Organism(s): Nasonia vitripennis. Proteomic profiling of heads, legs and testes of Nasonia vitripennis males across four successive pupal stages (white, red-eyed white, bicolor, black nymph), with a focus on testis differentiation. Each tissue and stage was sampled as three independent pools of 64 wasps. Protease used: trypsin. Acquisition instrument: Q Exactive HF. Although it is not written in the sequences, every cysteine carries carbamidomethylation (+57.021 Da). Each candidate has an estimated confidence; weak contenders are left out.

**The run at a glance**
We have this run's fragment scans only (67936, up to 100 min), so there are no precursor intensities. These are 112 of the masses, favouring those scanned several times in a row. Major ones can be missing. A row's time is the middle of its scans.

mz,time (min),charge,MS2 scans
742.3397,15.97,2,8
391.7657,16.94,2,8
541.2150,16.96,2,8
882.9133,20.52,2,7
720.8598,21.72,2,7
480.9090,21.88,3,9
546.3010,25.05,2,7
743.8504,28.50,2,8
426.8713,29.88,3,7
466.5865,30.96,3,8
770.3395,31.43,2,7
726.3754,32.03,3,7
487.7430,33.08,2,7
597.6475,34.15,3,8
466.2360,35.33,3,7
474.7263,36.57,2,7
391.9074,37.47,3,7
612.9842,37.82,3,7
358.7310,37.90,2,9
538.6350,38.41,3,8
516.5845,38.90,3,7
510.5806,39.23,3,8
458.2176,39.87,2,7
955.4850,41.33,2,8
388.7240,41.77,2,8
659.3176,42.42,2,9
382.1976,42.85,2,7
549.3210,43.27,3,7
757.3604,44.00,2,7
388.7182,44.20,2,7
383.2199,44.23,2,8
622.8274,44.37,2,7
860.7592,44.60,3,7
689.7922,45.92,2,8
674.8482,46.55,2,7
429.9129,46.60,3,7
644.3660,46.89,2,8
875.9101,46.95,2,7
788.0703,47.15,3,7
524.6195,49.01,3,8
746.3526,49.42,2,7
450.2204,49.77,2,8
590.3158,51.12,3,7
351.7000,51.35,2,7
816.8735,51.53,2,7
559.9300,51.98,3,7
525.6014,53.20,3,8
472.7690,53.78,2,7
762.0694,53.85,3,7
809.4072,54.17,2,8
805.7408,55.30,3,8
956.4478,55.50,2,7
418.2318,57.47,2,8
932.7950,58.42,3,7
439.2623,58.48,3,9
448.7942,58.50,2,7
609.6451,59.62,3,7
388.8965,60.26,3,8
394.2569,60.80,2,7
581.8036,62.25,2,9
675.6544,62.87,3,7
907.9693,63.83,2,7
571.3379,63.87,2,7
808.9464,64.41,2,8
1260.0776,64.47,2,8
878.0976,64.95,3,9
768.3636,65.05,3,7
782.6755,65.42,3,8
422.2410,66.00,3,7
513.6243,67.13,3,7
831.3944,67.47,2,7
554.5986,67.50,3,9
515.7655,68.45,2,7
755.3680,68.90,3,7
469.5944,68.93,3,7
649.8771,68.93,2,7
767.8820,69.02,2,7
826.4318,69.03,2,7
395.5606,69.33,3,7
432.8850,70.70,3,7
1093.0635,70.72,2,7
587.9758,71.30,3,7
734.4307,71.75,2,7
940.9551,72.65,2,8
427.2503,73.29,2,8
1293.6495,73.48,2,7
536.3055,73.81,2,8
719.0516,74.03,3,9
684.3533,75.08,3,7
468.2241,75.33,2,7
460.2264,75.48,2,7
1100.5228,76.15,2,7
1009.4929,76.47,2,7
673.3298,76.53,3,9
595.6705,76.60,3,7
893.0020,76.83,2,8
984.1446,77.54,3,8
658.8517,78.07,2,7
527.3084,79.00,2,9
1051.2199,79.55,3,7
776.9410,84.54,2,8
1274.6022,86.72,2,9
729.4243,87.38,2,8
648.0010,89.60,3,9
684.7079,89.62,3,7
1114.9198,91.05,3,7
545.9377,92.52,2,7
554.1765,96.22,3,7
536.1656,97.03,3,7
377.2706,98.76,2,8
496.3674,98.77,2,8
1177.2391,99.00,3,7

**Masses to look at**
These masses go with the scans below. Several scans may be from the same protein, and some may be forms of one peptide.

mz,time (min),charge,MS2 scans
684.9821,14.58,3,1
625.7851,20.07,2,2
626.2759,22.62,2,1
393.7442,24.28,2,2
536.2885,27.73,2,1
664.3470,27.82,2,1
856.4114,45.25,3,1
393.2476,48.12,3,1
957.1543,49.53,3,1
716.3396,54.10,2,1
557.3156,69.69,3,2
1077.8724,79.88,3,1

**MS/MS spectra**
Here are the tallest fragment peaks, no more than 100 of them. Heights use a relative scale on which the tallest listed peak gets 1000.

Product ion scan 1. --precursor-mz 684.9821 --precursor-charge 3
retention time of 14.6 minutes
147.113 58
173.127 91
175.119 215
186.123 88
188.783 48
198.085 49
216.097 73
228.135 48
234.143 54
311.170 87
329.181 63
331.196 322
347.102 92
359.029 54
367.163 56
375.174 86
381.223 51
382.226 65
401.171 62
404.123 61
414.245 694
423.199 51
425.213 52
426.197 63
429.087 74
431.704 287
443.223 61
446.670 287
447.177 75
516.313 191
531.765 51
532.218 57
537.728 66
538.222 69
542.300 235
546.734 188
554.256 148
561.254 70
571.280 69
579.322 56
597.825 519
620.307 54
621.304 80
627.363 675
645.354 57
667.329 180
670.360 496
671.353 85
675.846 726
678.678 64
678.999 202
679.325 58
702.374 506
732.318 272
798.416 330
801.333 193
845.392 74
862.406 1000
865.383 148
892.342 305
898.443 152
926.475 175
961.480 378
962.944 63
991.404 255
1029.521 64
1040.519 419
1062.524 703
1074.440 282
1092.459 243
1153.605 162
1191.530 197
Rank 1: KTDSEGNCVTVCGEGKPSK [0.99]
From: Thioredoxin domain-containing protein (A0A7M7LMU8)
Annotated peaks: 147.113 -> y1+, 186.123 -> internal GK, 234.143 -> y2+, 331.196 -> y3+, 347.102 -> internal CGE, 404.123 -> internal CGEG, 423.199 -> y8-NH3++, 431.704 -> y8++, 446.670 -> b8++, 516.313 -> y5+, 531.765 -> y10++, 537.728 -> b10-H2O++, 538.222 -> b10-NH3++, 546.734 -> b10++, 561.254 -> b5+, 645.354 -> y6+, 702.374 -> y7+, 732.318 -> b7+, 845.392 -> y8-NH3+, 862.406 -> y8+, 892.342 -> b8+, 961.480 -> y9+, 991.404 -> b9+, 1062.524 -> y10+, 1074.440 -> b10-H2O+, 1092.459 -> b10+, 1191.530 -> b11+

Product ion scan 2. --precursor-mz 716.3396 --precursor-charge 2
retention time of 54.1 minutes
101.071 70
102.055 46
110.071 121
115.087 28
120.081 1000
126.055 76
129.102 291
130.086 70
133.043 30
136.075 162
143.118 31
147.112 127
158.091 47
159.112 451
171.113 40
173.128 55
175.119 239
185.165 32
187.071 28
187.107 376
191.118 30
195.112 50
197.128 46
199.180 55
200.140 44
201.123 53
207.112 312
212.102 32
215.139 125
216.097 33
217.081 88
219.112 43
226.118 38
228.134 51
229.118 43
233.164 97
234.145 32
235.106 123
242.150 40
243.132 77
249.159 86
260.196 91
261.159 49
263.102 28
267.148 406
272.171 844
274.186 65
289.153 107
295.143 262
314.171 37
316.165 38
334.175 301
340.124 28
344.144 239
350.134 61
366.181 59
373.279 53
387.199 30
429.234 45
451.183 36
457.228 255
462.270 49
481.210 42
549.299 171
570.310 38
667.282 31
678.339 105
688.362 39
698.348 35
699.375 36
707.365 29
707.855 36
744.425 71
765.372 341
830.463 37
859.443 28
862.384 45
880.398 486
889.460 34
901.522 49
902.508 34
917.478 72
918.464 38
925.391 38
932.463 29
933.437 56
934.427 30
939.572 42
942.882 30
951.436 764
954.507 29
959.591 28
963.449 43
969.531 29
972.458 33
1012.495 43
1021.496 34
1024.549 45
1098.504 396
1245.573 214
Rank 1: SVFFADSESSTVR [0.99]
From: Thioredoxin domain-containing protein (A0A7M7LMU8)
Annotated peaks: 102.055 -> imm. E, 120.081 -> imm. F, 158.091 -> y1-NH3+, 159.112 -> a2+, 173.128 -> internal TV-CO, 175.119 -> y1+, 187.071 -> internal AD, 187.107 -> b2+, 191.118 -> internal FA-CO, 201.123 -> internal TV, 217.081 -> internal SE, 219.112 -> internal FA, 267.148 -> internal FF-CO, 274.186 -> y2+, 295.143 -> internal FF, 316.165 -> b3-H2O+, 334.175 -> b3+, 366.181 -> internal FFA, 462.270 -> y4+, 481.210 -> internal FFAD, 549.299 -> y5+, 678.339 -> y6+, 765.372 -> y7+, 862.384 -> y8-H2O+, 880.398 -> y8+, 951.436 -> y9+, 1098.504 -> y10+, 1245.573 -> y11+

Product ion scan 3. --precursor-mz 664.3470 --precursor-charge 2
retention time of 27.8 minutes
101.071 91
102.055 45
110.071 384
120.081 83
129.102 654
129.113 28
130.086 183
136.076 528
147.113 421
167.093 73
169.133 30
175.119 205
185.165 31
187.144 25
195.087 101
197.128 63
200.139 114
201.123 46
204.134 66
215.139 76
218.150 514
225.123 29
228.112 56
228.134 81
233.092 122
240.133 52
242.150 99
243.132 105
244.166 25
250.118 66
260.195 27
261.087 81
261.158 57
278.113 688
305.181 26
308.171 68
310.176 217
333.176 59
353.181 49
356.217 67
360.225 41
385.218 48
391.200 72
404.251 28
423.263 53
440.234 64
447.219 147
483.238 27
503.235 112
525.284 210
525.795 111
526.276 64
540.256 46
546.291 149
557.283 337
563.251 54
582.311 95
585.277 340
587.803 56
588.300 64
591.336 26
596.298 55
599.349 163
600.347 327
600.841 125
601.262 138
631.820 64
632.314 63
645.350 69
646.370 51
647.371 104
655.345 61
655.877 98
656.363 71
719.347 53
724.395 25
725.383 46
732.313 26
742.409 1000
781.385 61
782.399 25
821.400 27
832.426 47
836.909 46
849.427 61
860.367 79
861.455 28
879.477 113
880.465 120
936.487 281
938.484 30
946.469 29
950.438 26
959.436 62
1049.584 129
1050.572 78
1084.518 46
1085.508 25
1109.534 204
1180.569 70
Rank 1: YNIGHPVVNDAK with an M+1 precursor [0.99]
From: Thioredoxin domain-containing protein (A0A7M7LMU8)
Annotated peaks: 110.071 -> imm. H, 129.102 -> y1-H2O+, 130.086 -> y1-NH3+, 136.076 -> imm. Y, 147.113 -> y1+, 167.093 -> internal GH-CO, 169.133 -> internal PV-CO, 195.087 -> internal GH, 197.128 -> internal PV, 200.139 -> y2-H2O+, 201.123 -> y2-NH3+, 218.150 -> y2+, 228.134 -> internal NI, 250.118 -> a2+, 261.087 -> b2-NH3+, 278.113 -> b2+, 308.171 -> internal IGH, 333.176 -> y3+, 391.200 -> b3+, 440.234 -> y8++, 447.219 -> y4+, 525.284 -> y10++, 546.291 -> y5+, 557.283 -> a5+, 582.311 -> y11++, 585.277 -> b5+, 645.350 -> y6+, 724.395 -> y7-H2O+, 725.383 -> y7-NH3+, 742.409 -> y7+, 861.455 -> y8-H2O+, 880.465 -> b8+, 936.487 -> y9+, 1109.534 -> b10+, 1180.569 -> b11+

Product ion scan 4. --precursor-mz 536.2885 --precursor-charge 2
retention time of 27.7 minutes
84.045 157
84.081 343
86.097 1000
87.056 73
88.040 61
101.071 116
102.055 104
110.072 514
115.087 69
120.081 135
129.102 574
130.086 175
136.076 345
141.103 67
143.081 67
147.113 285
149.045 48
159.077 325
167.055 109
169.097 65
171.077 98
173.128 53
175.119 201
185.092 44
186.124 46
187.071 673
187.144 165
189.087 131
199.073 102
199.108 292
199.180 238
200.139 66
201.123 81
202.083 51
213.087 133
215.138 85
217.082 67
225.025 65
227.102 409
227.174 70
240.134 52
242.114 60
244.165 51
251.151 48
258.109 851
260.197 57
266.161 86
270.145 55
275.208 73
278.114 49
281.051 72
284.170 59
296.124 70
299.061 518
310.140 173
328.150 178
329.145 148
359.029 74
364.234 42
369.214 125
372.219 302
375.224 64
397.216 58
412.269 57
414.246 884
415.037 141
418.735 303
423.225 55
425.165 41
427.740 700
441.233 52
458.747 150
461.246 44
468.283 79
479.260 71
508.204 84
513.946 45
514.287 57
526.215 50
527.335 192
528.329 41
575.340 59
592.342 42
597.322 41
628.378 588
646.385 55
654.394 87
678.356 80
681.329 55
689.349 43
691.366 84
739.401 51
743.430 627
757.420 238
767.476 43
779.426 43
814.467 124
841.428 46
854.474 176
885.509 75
Rank 1: DAAAPATVVEK [0.99]
From: Thioredoxin domain-containing protein (A0A7M7LMU8)
Annotated peaks: 84.045 -> imm. E-H2O, 84.081 -> imm. K-NH3, 88.040 -> a1+, 102.055 -> imm. E, 129.102 -> y1-H2O+, 130.086 -> y1-NH3+, 147.113 -> y1+, 159.077 -> a2+, 187.071 -> b2+, 240.134 -> internal AAP, 258.109 -> b3+, 270.145 -> internal PAT, 329.145 -> b4+, 369.214 -> internal PATV, 372.219 -> y7++, 375.224 -> y3+, 468.283 -> internal PATVV, 575.340 -> y5+, 597.322 -> internal PATVVE, 743.430 -> y7+, 814.467 -> y8+, 885.509 -> y9+
Apparently also in the isolation window: ILHGEQYLEIHKK, charge 3, m/z 536.63; its peaks: 227.174 -> b2+, 275.208 -> y2+, 364.234 -> b3+, 412.269 -> y3+, 654.394 -> y5+, 678.356 -> b6+, 767.476 -> y6+

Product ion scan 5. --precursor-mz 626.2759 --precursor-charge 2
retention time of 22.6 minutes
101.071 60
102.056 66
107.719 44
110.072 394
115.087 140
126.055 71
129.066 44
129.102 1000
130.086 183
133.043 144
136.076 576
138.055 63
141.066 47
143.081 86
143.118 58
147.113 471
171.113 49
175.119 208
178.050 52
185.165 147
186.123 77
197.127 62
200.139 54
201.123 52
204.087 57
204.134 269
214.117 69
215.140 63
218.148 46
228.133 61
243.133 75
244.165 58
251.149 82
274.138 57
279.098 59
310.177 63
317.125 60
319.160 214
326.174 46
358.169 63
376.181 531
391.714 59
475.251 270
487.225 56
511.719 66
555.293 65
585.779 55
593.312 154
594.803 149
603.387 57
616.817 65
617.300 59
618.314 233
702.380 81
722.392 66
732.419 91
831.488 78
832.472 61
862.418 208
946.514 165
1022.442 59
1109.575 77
Rank 1: AGTCCNIVGN(+0.98)GK [0.99]
From: Thioredoxin domain-containing protein (A0A7M7LMU8)
Annotated peaks: 101.071 -> a2+, 129.066 -> b2+, 129.102 -> y1-H2O+, 130.086 -> y1-NH3+, 133.043 -> imm. C(cam), 147.113 -> y1+, 186.123 -> y2-H2O+, 204.134 -> y2+, 319.160 -> y3+, 376.181 -> y4+, 475.251 -> y5+, 511.719 -> y9++, 702.380 -> y7+, 862.418 -> y8+, 1022.442 -> y9+

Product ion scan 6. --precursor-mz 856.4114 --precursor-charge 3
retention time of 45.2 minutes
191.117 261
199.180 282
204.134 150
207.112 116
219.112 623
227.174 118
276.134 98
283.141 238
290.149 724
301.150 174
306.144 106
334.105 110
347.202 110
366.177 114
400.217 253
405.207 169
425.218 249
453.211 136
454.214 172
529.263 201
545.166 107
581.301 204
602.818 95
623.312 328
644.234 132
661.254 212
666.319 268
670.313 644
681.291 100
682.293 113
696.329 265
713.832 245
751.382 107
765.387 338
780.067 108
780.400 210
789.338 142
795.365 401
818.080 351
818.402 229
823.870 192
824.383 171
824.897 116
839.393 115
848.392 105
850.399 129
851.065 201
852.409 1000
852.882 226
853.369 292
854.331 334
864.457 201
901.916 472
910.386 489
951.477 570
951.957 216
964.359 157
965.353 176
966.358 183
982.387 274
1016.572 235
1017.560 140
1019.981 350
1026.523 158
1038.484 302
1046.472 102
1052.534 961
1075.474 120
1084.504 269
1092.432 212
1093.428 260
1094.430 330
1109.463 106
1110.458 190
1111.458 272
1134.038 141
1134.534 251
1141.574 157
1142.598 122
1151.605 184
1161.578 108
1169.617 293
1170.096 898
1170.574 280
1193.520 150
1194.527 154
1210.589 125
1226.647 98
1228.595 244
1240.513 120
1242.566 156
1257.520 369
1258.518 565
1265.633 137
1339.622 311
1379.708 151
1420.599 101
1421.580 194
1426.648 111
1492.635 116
Rank 1: DGKVEHVVGGYSPGFKDGDFETAR [0.99]
From: Thioredoxin domain-containing protein (A0A7M7LMU8)
Annotated peaks: 283.141 -> b3-H2O+, 301.150 -> b3+, 347.202 -> y3+, 366.177 -> internal VEH, 400.217 -> b4+, 529.263 -> b5+, 623.312 -> y5+, 666.319 -> b6+, 670.313 -> y12++, 713.832 -> y13++, 765.387 -> b7+, 795.365 -> y7+, 823.870 -> y15++, 850.399 -> p-H2O+++, 864.457 -> b8+, 901.916 -> y17++, 910.386 -> y8+, 1019.981 -> y19++, 1038.484 -> y9+, 1084.504 -> y20++, 1134.038 -> y21++, 1134.534 -> y21++ 13C, 1141.574 -> b11+, 1210.589 -> b12-H2O+, 1228.595 -> b12+, 1242.566 -> y11+, 1339.622 -> y12+, 1426.648 -> y13+

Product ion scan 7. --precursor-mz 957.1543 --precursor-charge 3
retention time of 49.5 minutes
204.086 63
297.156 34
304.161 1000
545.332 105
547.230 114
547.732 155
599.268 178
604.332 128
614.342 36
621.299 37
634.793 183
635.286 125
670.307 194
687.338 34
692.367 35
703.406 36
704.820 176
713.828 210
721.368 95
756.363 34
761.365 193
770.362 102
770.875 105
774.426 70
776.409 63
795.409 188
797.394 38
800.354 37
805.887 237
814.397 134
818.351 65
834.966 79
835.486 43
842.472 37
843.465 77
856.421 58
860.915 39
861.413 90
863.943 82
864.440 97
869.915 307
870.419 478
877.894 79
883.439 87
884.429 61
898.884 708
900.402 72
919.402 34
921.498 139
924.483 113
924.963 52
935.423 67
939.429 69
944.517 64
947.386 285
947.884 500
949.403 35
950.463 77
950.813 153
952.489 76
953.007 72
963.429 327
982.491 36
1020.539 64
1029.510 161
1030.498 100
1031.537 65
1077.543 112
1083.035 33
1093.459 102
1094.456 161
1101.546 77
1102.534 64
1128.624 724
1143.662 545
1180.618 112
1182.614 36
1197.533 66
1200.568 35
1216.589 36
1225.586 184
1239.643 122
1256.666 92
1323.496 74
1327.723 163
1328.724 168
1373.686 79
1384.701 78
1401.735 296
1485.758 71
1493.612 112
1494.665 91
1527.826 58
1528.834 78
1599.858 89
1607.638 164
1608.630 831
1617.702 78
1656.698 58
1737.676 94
Rank 1: EANRNNTYPHAASLAQPSGLAVSQELK with an M+3 precursor [0.65]; alternatively EANRNNTYPHAASLAQ(+0.98)PSGLAVSQELK with an M+2 precursor [0.25]
From: Thioredoxin domain-containing protein (A0A7M7LMU8)
Annotated peaks for the first candidate: 297.156 -> internal AQP, 599.268 -> b10++, 604.332 -> y5+, 634.793 -> b11++, 670.307 -> b12++, 703.406 -> y6+, 704.820 -> b13-H2O++, 713.828 -> b13++, 761.365 -> b14-H2O++, 770.362 -> b14++, 774.426 -> y7+, 800.354 -> b7+, 805.887 -> b15++, 860.915 -> b16-H2O++, 861.413 -> b16-NH3++, 869.915 -> b16++, 870.419 -> b16++ 13C, 950.463 -> p-NH3+++, 963.429 -> b8+, 1128.624 -> y11+, 1197.533 -> b10+, 1239.643 -> y12-NH3+, 1256.666 -> y12+, 1327.723 -> y13+, 1328.724 -> y13+ 13C, 1527.826 -> y15+, 1528.834 -> y15+ 13C

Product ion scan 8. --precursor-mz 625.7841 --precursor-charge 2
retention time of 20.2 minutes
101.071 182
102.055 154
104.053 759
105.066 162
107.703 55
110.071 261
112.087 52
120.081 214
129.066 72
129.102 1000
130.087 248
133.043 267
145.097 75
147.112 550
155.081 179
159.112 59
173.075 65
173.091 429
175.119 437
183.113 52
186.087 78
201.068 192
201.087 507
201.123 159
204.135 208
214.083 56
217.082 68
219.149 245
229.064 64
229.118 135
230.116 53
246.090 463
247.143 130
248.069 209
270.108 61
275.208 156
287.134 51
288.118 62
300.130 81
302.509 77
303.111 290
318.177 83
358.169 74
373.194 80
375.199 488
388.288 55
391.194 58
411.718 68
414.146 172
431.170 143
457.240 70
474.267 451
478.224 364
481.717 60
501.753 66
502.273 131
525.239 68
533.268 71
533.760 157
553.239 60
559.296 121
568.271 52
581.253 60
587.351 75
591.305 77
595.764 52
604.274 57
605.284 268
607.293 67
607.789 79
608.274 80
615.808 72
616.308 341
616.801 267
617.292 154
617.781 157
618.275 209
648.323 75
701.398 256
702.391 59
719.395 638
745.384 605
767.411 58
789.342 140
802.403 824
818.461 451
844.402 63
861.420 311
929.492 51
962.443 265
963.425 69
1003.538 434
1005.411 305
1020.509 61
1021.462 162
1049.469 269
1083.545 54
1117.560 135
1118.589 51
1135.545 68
Relative to scan 5, the neutral mass is about 0.98 Da lighter. Shared peaks include scan 5's b2+, y1+ and y2+. Shifted by that mass: scan 5's y3+ to 318.177, y4+ to 375.199, y5+ to 474.267, y7+ to 701.398, y8+ to 861.420.
Rank 1: AGTCCNIVGNGK [0.99]
From: Thioredoxin domain-containing protein (A0A7M7LMU8)
Annotated peaks: 101.071 -> a2+, 129.066 -> b2+, 129.102 -> y1-H2O+, 130.087 -> y1-NH3+, 133.043 -> imm. C(cam), 147.112 -> y1+, 204.135 -> y2+, 230.116 -> b3+, 318.177 -> y3+, 358.169 -> y4-NH3+, 375.199 -> y4+, 457.240 -> y5-NH3+, 474.267 -> y5+, 553.239 -> y10-NH3++, 581.253 -> y11-H2O++, 587.351 -> y6+, 701.398 -> y7+, 844.402 -> y8-NH3+, 861.420 -> y8+, 1021.462 -> y9+

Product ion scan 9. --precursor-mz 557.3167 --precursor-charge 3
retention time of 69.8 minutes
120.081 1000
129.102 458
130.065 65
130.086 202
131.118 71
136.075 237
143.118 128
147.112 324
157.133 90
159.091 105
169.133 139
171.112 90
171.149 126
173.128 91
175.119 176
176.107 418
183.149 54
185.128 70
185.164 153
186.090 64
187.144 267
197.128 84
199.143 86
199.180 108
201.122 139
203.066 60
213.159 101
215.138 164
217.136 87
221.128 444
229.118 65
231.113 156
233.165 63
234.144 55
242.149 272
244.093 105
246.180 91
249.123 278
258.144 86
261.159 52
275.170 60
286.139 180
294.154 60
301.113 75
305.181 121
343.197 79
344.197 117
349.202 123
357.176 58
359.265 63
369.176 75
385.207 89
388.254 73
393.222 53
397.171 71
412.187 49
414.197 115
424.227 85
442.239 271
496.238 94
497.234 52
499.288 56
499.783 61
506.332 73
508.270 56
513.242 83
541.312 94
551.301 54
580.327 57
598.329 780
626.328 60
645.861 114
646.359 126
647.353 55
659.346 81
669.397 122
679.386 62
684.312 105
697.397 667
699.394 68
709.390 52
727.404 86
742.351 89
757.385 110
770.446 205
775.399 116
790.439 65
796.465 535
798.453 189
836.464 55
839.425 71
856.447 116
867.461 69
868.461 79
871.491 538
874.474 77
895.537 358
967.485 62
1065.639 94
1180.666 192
Rank 1: FTIQDGLVVVGVHSAK [0.99]
From: Thioredoxin domain-containing protein (A0A7M7LMU8)
Annotated peaks: 120.081 -> imm. F, 129.102 -> y1-H2O+, 130.086 -> y1-NH3+, 143.118 -> internal GL-CO, 147.112 -> y1+, 171.112 -> internal GL, 171.149 -> internal VV-CO, 185.164 -> internal LV-CO, 187.144 -> internal TI-CO, 197.128 -> internal TI-H2O, 199.143 -> internal VV, 201.122 -> y2-NH3+, 213.159 -> internal LV, 215.138 -> internal TI, 221.128 -> a2+, 231.113 -> b2-H2O+, 244.093 -> internal QD, 249.123 -> b2+, 286.139 -> internal DGL, 294.154 -> internal GVH, 301.113 -> internal QDG, 305.181 -> y3+, 344.197 -> b3-H2O+, 349.202 -> y7++, 357.176 -> internal IQD, 385.207 -> internal DGLV, 393.222 -> internal VGVH, 414.197 -> internal IQDG, 424.227 -> y4-H2O+, 442.239 -> y4+, 541.312 -> y5+, 598.329 -> y6+, 645.861 -> y13-H2O++, 646.359 -> y13-H2O++ 13C, 679.386 -> y7-H2O+, 697.397 -> y7+, 757.385 -> b7-H2O+, 775.399 -> b7+, 796.465 -> y8+, 856.447 -> b8-H2O+, 895.537 -> y9+, 1065.639 -> y11+, 1180.666 -> y12+
Apparently also in the isolation window: AGITTYFIVK, charge 2, m/z 556.82; its peaks: 242.149 -> b3+, 246.180 -> y2+, 343.197 -> b4+, 359.265 -> y3+, 506.332 -> y4+, 669.397 -> y5+, 770.446 -> y6+, 867.461 -> b8+, 871.491 -> y7+

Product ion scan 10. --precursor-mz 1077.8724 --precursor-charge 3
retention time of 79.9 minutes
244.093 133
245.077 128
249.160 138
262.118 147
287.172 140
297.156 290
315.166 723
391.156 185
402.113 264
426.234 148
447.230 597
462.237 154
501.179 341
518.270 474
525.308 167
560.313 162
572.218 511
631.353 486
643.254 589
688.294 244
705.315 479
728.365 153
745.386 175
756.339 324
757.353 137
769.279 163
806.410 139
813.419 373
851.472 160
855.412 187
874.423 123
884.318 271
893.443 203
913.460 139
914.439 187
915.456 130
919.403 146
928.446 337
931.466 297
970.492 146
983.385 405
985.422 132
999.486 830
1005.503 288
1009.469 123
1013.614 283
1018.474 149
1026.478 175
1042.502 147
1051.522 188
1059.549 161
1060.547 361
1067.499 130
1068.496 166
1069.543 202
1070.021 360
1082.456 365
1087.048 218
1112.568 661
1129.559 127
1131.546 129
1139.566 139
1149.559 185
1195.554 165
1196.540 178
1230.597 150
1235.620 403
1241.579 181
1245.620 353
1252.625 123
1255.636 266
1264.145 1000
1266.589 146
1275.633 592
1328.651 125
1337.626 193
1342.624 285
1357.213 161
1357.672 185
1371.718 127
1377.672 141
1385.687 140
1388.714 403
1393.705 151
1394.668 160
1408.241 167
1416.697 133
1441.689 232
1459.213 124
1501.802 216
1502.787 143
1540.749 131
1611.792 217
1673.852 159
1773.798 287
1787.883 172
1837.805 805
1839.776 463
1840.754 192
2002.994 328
Rank 1: NSIFNEPSGLAVSQNGDILYIADTNNHSIK [0.99]
From: Thioredoxin domain-containing protein (A0A7M7LMU8)
Annotated peaks: 287.172 -> a3+, 297.156 -> b3-H2O+, 315.166 -> b3+, 426.234 -> internal PSGLA, 462.237 -> b4+, 688.294 -> b6-NH3+, 705.315 -> b6+, 813.419 -> y7+, 928.446 -> y8+, 999.486 -> y9+, 1051.522 -> y19++, 1087.048 -> y20++, 1112.568 -> y10+, 1255.636 -> y24-NH3++, 1264.145 -> y24++, 1275.633 -> y11+, 1328.651 -> y25++, 1385.687 -> y26++, 1388.714 -> y12+, 1459.213 -> y27++, 1501.802 -> y13+, 1540.749 -> b15-H2O+, 1673.852 -> y15+, 1787.883 -> y16+, 2002.994 -> y18+

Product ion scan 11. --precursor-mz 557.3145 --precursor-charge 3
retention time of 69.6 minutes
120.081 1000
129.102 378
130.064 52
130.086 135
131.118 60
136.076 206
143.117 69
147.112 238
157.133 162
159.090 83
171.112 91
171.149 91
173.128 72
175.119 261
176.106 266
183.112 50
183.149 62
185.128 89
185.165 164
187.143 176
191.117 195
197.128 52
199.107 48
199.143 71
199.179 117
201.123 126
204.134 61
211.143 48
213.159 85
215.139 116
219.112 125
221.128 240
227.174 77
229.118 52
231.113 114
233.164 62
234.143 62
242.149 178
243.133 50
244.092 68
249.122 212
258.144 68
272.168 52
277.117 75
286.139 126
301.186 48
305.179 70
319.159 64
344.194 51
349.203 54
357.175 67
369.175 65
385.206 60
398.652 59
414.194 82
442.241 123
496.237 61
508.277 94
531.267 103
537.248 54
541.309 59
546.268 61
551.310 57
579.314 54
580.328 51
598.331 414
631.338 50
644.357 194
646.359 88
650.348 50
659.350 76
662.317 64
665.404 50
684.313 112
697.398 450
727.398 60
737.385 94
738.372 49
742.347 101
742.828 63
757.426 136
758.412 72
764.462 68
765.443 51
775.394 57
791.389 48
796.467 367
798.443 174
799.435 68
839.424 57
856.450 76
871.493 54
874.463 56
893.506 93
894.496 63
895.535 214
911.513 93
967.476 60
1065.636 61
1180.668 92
Same precursor as scan 9 and at about the same time. Shared peaks include that scan's y5+, y6+, y7+, y7++, y8+, y9+, y11+ and y12+.
Rank 1: FTIQDGLVVVGVHSAK [0.99]
From: Thioredoxin domain-containing protein (A0A7M7LMU8)
Annotated peaks: 120.081 -> imm. F, 129.102 -> y1-H2O+, 130.086 -> y1-NH3+, 147.112 -> y1+, 201.123 -> y2-NH3+, 221.128 -> a2+, 231.113 -> b2-H2O+, 249.122 -> b2+, 286.139 -> internal DGL, 305.179 -> y3+, 344.194 -> b3-H2O+, 349.203 -> y7++, 357.175 -> internal IQD, 385.206 -> internal DGLV, 442.241 -> y4+, 541.309 -> y5+, 551.310 -> p-H2O+++, 598.331 -> y6+, 646.359 -> y13-NH3++, 662.317 -> b6+, 697.398 -> y7+, 775.394 -> b7+, 796.467 -> y8+, 856.450 -> b8-H2O+, 874.463 -> b8+, 895.535 -> y9+, 1065.636 -> y11+, 1180.668 -> y12+

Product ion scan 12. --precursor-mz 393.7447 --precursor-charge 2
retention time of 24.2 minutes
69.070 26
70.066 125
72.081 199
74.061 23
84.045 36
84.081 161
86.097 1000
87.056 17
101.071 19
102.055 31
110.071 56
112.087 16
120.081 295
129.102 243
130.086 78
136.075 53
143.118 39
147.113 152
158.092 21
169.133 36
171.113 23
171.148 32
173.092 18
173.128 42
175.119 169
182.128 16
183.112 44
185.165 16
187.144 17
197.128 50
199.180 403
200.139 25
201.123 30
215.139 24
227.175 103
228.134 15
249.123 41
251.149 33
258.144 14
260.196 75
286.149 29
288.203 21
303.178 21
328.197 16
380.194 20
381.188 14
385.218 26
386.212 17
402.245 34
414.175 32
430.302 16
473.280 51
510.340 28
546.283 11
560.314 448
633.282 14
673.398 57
Rank 1: ILSAVQR [0.99]
From: Thioredoxin domain-containing protein (A0A7M7LMU8)
Annotated peaks: 72.081 -> imm. V, 84.045 -> imm. Q-NH3, 86.097 -> imm. L/I, 101.071 -> imm. Q, 112.087 -> imm. R-NH3, 143.118 -> internal AV-CO, 158.092 -> y1-NH3+, 171.113 -> internal AV, 173.128 -> internal LS-CO, 175.119 -> y1+, 183.112 -> internal LS-H2O, 199.180 -> a2+, 200.139 -> internal VQ-CO, 201.123 -> internal LS, 227.175 -> b2+, 228.134 -> internal VQ, 258.144 -> internal SAV, 286.149 -> y2-NH3+, 303.178 -> y2+, 328.197 -> y6-H2O++, 385.218 -> y3-NH3+, 402.245 -> y3+, 473.280 -> y4+, 560.314 -> y5+, 673.398 -> y6+

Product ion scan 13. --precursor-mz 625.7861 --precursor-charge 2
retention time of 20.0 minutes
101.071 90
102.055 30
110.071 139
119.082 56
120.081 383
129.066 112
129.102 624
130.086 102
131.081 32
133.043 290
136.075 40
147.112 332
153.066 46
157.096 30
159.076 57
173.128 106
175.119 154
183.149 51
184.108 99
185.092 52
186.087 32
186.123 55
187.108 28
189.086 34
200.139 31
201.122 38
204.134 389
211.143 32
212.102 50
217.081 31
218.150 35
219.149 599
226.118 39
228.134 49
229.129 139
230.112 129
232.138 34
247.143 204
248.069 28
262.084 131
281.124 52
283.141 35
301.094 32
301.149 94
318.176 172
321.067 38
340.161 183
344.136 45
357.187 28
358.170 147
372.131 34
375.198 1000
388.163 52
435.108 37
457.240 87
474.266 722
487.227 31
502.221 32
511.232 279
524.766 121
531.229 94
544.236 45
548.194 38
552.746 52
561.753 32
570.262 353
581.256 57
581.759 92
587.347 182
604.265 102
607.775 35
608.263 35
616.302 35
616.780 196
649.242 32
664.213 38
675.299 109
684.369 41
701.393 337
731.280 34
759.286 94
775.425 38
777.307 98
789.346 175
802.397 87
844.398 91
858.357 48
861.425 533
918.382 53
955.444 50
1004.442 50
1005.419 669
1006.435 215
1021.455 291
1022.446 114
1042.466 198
The same precursor as scan 8 and at about the same time. The peaks in common include that scan's y2+, y3+, y4+, y5+, y6+, y7+, y8+ and y9+.
Rank 1: AGTCCNIVGNGK [0.99]
From: Thioredoxin domain-containing protein (A0A7M7LMU8)
Annotated peaks: 101.071 -> a2+, 129.066 -> b2+, 129.102 -> y1-H2O+, 130.086 -> y1-NH3+, 131.081 -> internal GT-CO, 133.043 -> imm. C(cam), 147.112 -> y1+, 157.096 -> internal VG, 159.076 -> internal GT, 186.123 -> y2-H2O+, 187.108 -> y2-NH3+, 200.139 -> internal NI-CO, 204.134 -> y2+, 212.102 -> b3-H2O+, 228.134 -> internal NI, 230.112 -> b3+, 262.084 -> internal TC, 301.149 -> y3-NH3+, 318.176 -> y3+, 321.067 -> internal CC, 357.187 -> y4-H2O+, 358.170 -> y4-NH3+, 372.131 -> b4-H2O+, 375.198 -> y4+, 388.163 -> internal CNI, 435.108 -> internal CCN, 457.240 -> y5-NH3+, 474.266 -> y5+, 511.232 -> y9++, 548.194 -> internal CCNI, 552.746 -> y10-H2O++, 561.753 -> y10++, 581.256 -> y11-H2O++, 581.759 -> y11-NH3++, 587.347 -> y6+, 616.780 -> p-H2O++, 664.213 -> b6+, 684.369 -> y7-NH3+, 701.393 -> y7+, 759.286 -> b7-H2O+, 777.307 -> b7+, 844.398 -> y8-NH3+, 858.357 -> b8-H2O+, 861.425 -> y8+, 1021.455 -> y9+

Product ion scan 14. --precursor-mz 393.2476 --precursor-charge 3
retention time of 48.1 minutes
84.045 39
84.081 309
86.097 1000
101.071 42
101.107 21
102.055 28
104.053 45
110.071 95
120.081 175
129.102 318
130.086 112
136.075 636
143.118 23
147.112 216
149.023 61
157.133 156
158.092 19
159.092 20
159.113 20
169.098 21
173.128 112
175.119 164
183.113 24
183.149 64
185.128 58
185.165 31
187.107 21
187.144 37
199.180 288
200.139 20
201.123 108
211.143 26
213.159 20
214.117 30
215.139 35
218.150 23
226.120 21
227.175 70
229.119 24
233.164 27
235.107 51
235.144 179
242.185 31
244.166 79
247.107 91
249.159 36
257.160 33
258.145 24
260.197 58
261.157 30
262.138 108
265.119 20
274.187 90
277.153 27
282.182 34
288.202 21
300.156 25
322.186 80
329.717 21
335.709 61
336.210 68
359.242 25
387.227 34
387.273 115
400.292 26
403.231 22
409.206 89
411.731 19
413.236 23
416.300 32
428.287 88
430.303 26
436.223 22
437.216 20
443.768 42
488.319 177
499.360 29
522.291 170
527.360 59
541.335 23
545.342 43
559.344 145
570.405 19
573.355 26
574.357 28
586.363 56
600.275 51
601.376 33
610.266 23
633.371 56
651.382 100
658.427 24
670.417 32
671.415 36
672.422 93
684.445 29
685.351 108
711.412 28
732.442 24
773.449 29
Rank 1: KLSVVYTIVR [0.99]
From: Thioredoxin domain-containing protein (A0A7M7LMU8)
Annotated peaks: 84.081 -> imm. K-NH3, 86.097 -> imm. L/I, 101.107 -> a1+, 136.075 -> imm. Y, 158.092 -> y1-NH3+, 175.119 -> y1+, 242.185 -> b2+, 257.160 -> y2-NH3+, 274.187 -> y2+, 387.273 -> y3+, 400.292 -> a4+, 428.287 -> b4+, 488.319 -> y4+, 499.360 -> a5+, 527.360 -> b5+, 633.371 -> y5-H2O+, 651.382 -> y5+, 732.442 -> y6-H2O+, 773.449 -> b7-H2O+

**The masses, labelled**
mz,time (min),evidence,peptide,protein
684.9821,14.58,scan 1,KTDSEGNCVTVCGEGKPSK,Thioredoxin domain-containing protein (A0A7M7LMU8)
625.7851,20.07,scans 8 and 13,AGTCCNIVGNGK,Thioredoxin domain-containing protein (A0A7M7LMU8)
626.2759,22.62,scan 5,AGTCCNIVGN(+0.98)GK,Thioredoxin domain-containing protein (A0A7M7LMU8)
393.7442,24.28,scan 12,ILSAVQR,Thioredoxin domain-containing protein (A0A7M7LMU8)
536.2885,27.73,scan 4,DAAAPATVVEK,Thioredoxin domain-containing protein (A0A7M7LMU8)
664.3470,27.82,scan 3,YNIGHPVVNDAK with an M+1 precursor,Thioredoxin domain-containing protein (A0A7M7LMU8)
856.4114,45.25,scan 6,DGKVEHVVGGYSPGFKDGDFETAR,Thioredoxin domain-containing protein (A0A7M7LMU8)
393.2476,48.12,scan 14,KLSVVYTIVR,Thioredoxin domain-containing protein (A0A7M7LMU8)
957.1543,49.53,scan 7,EANRNNTYPHAASLAQPSGLAVSQELK with an M+3 precursor (uncertain),Thioredoxin domain-containing protein (A0A7M7LMU8)
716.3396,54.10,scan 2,SVFFADSESSTVR,Thioredoxin domain-containing protein (A0A7M7LMU8)
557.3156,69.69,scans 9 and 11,FTIQDGLVVVGVHSAK,Thioredoxin domain-containing protein (A0A7M7LMU8)
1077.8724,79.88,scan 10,NSIFNEPSGLAVSQNGDILYIADTNNHSIK,Thioredoxin domain-containing protein (A0A7M7LMU8)

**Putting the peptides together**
- Scans 1, 2, 3, 4, 5, 6, 7, 8, 9, 10, 11, 12, 13 and 14: 11 peptides of Thioredoxin domain-containing protein (A0A7M7LMU8). These scans cover residues 181-196, 206-224, 332-355, 462-513, 577-625 and 742-762 of its 768 residues.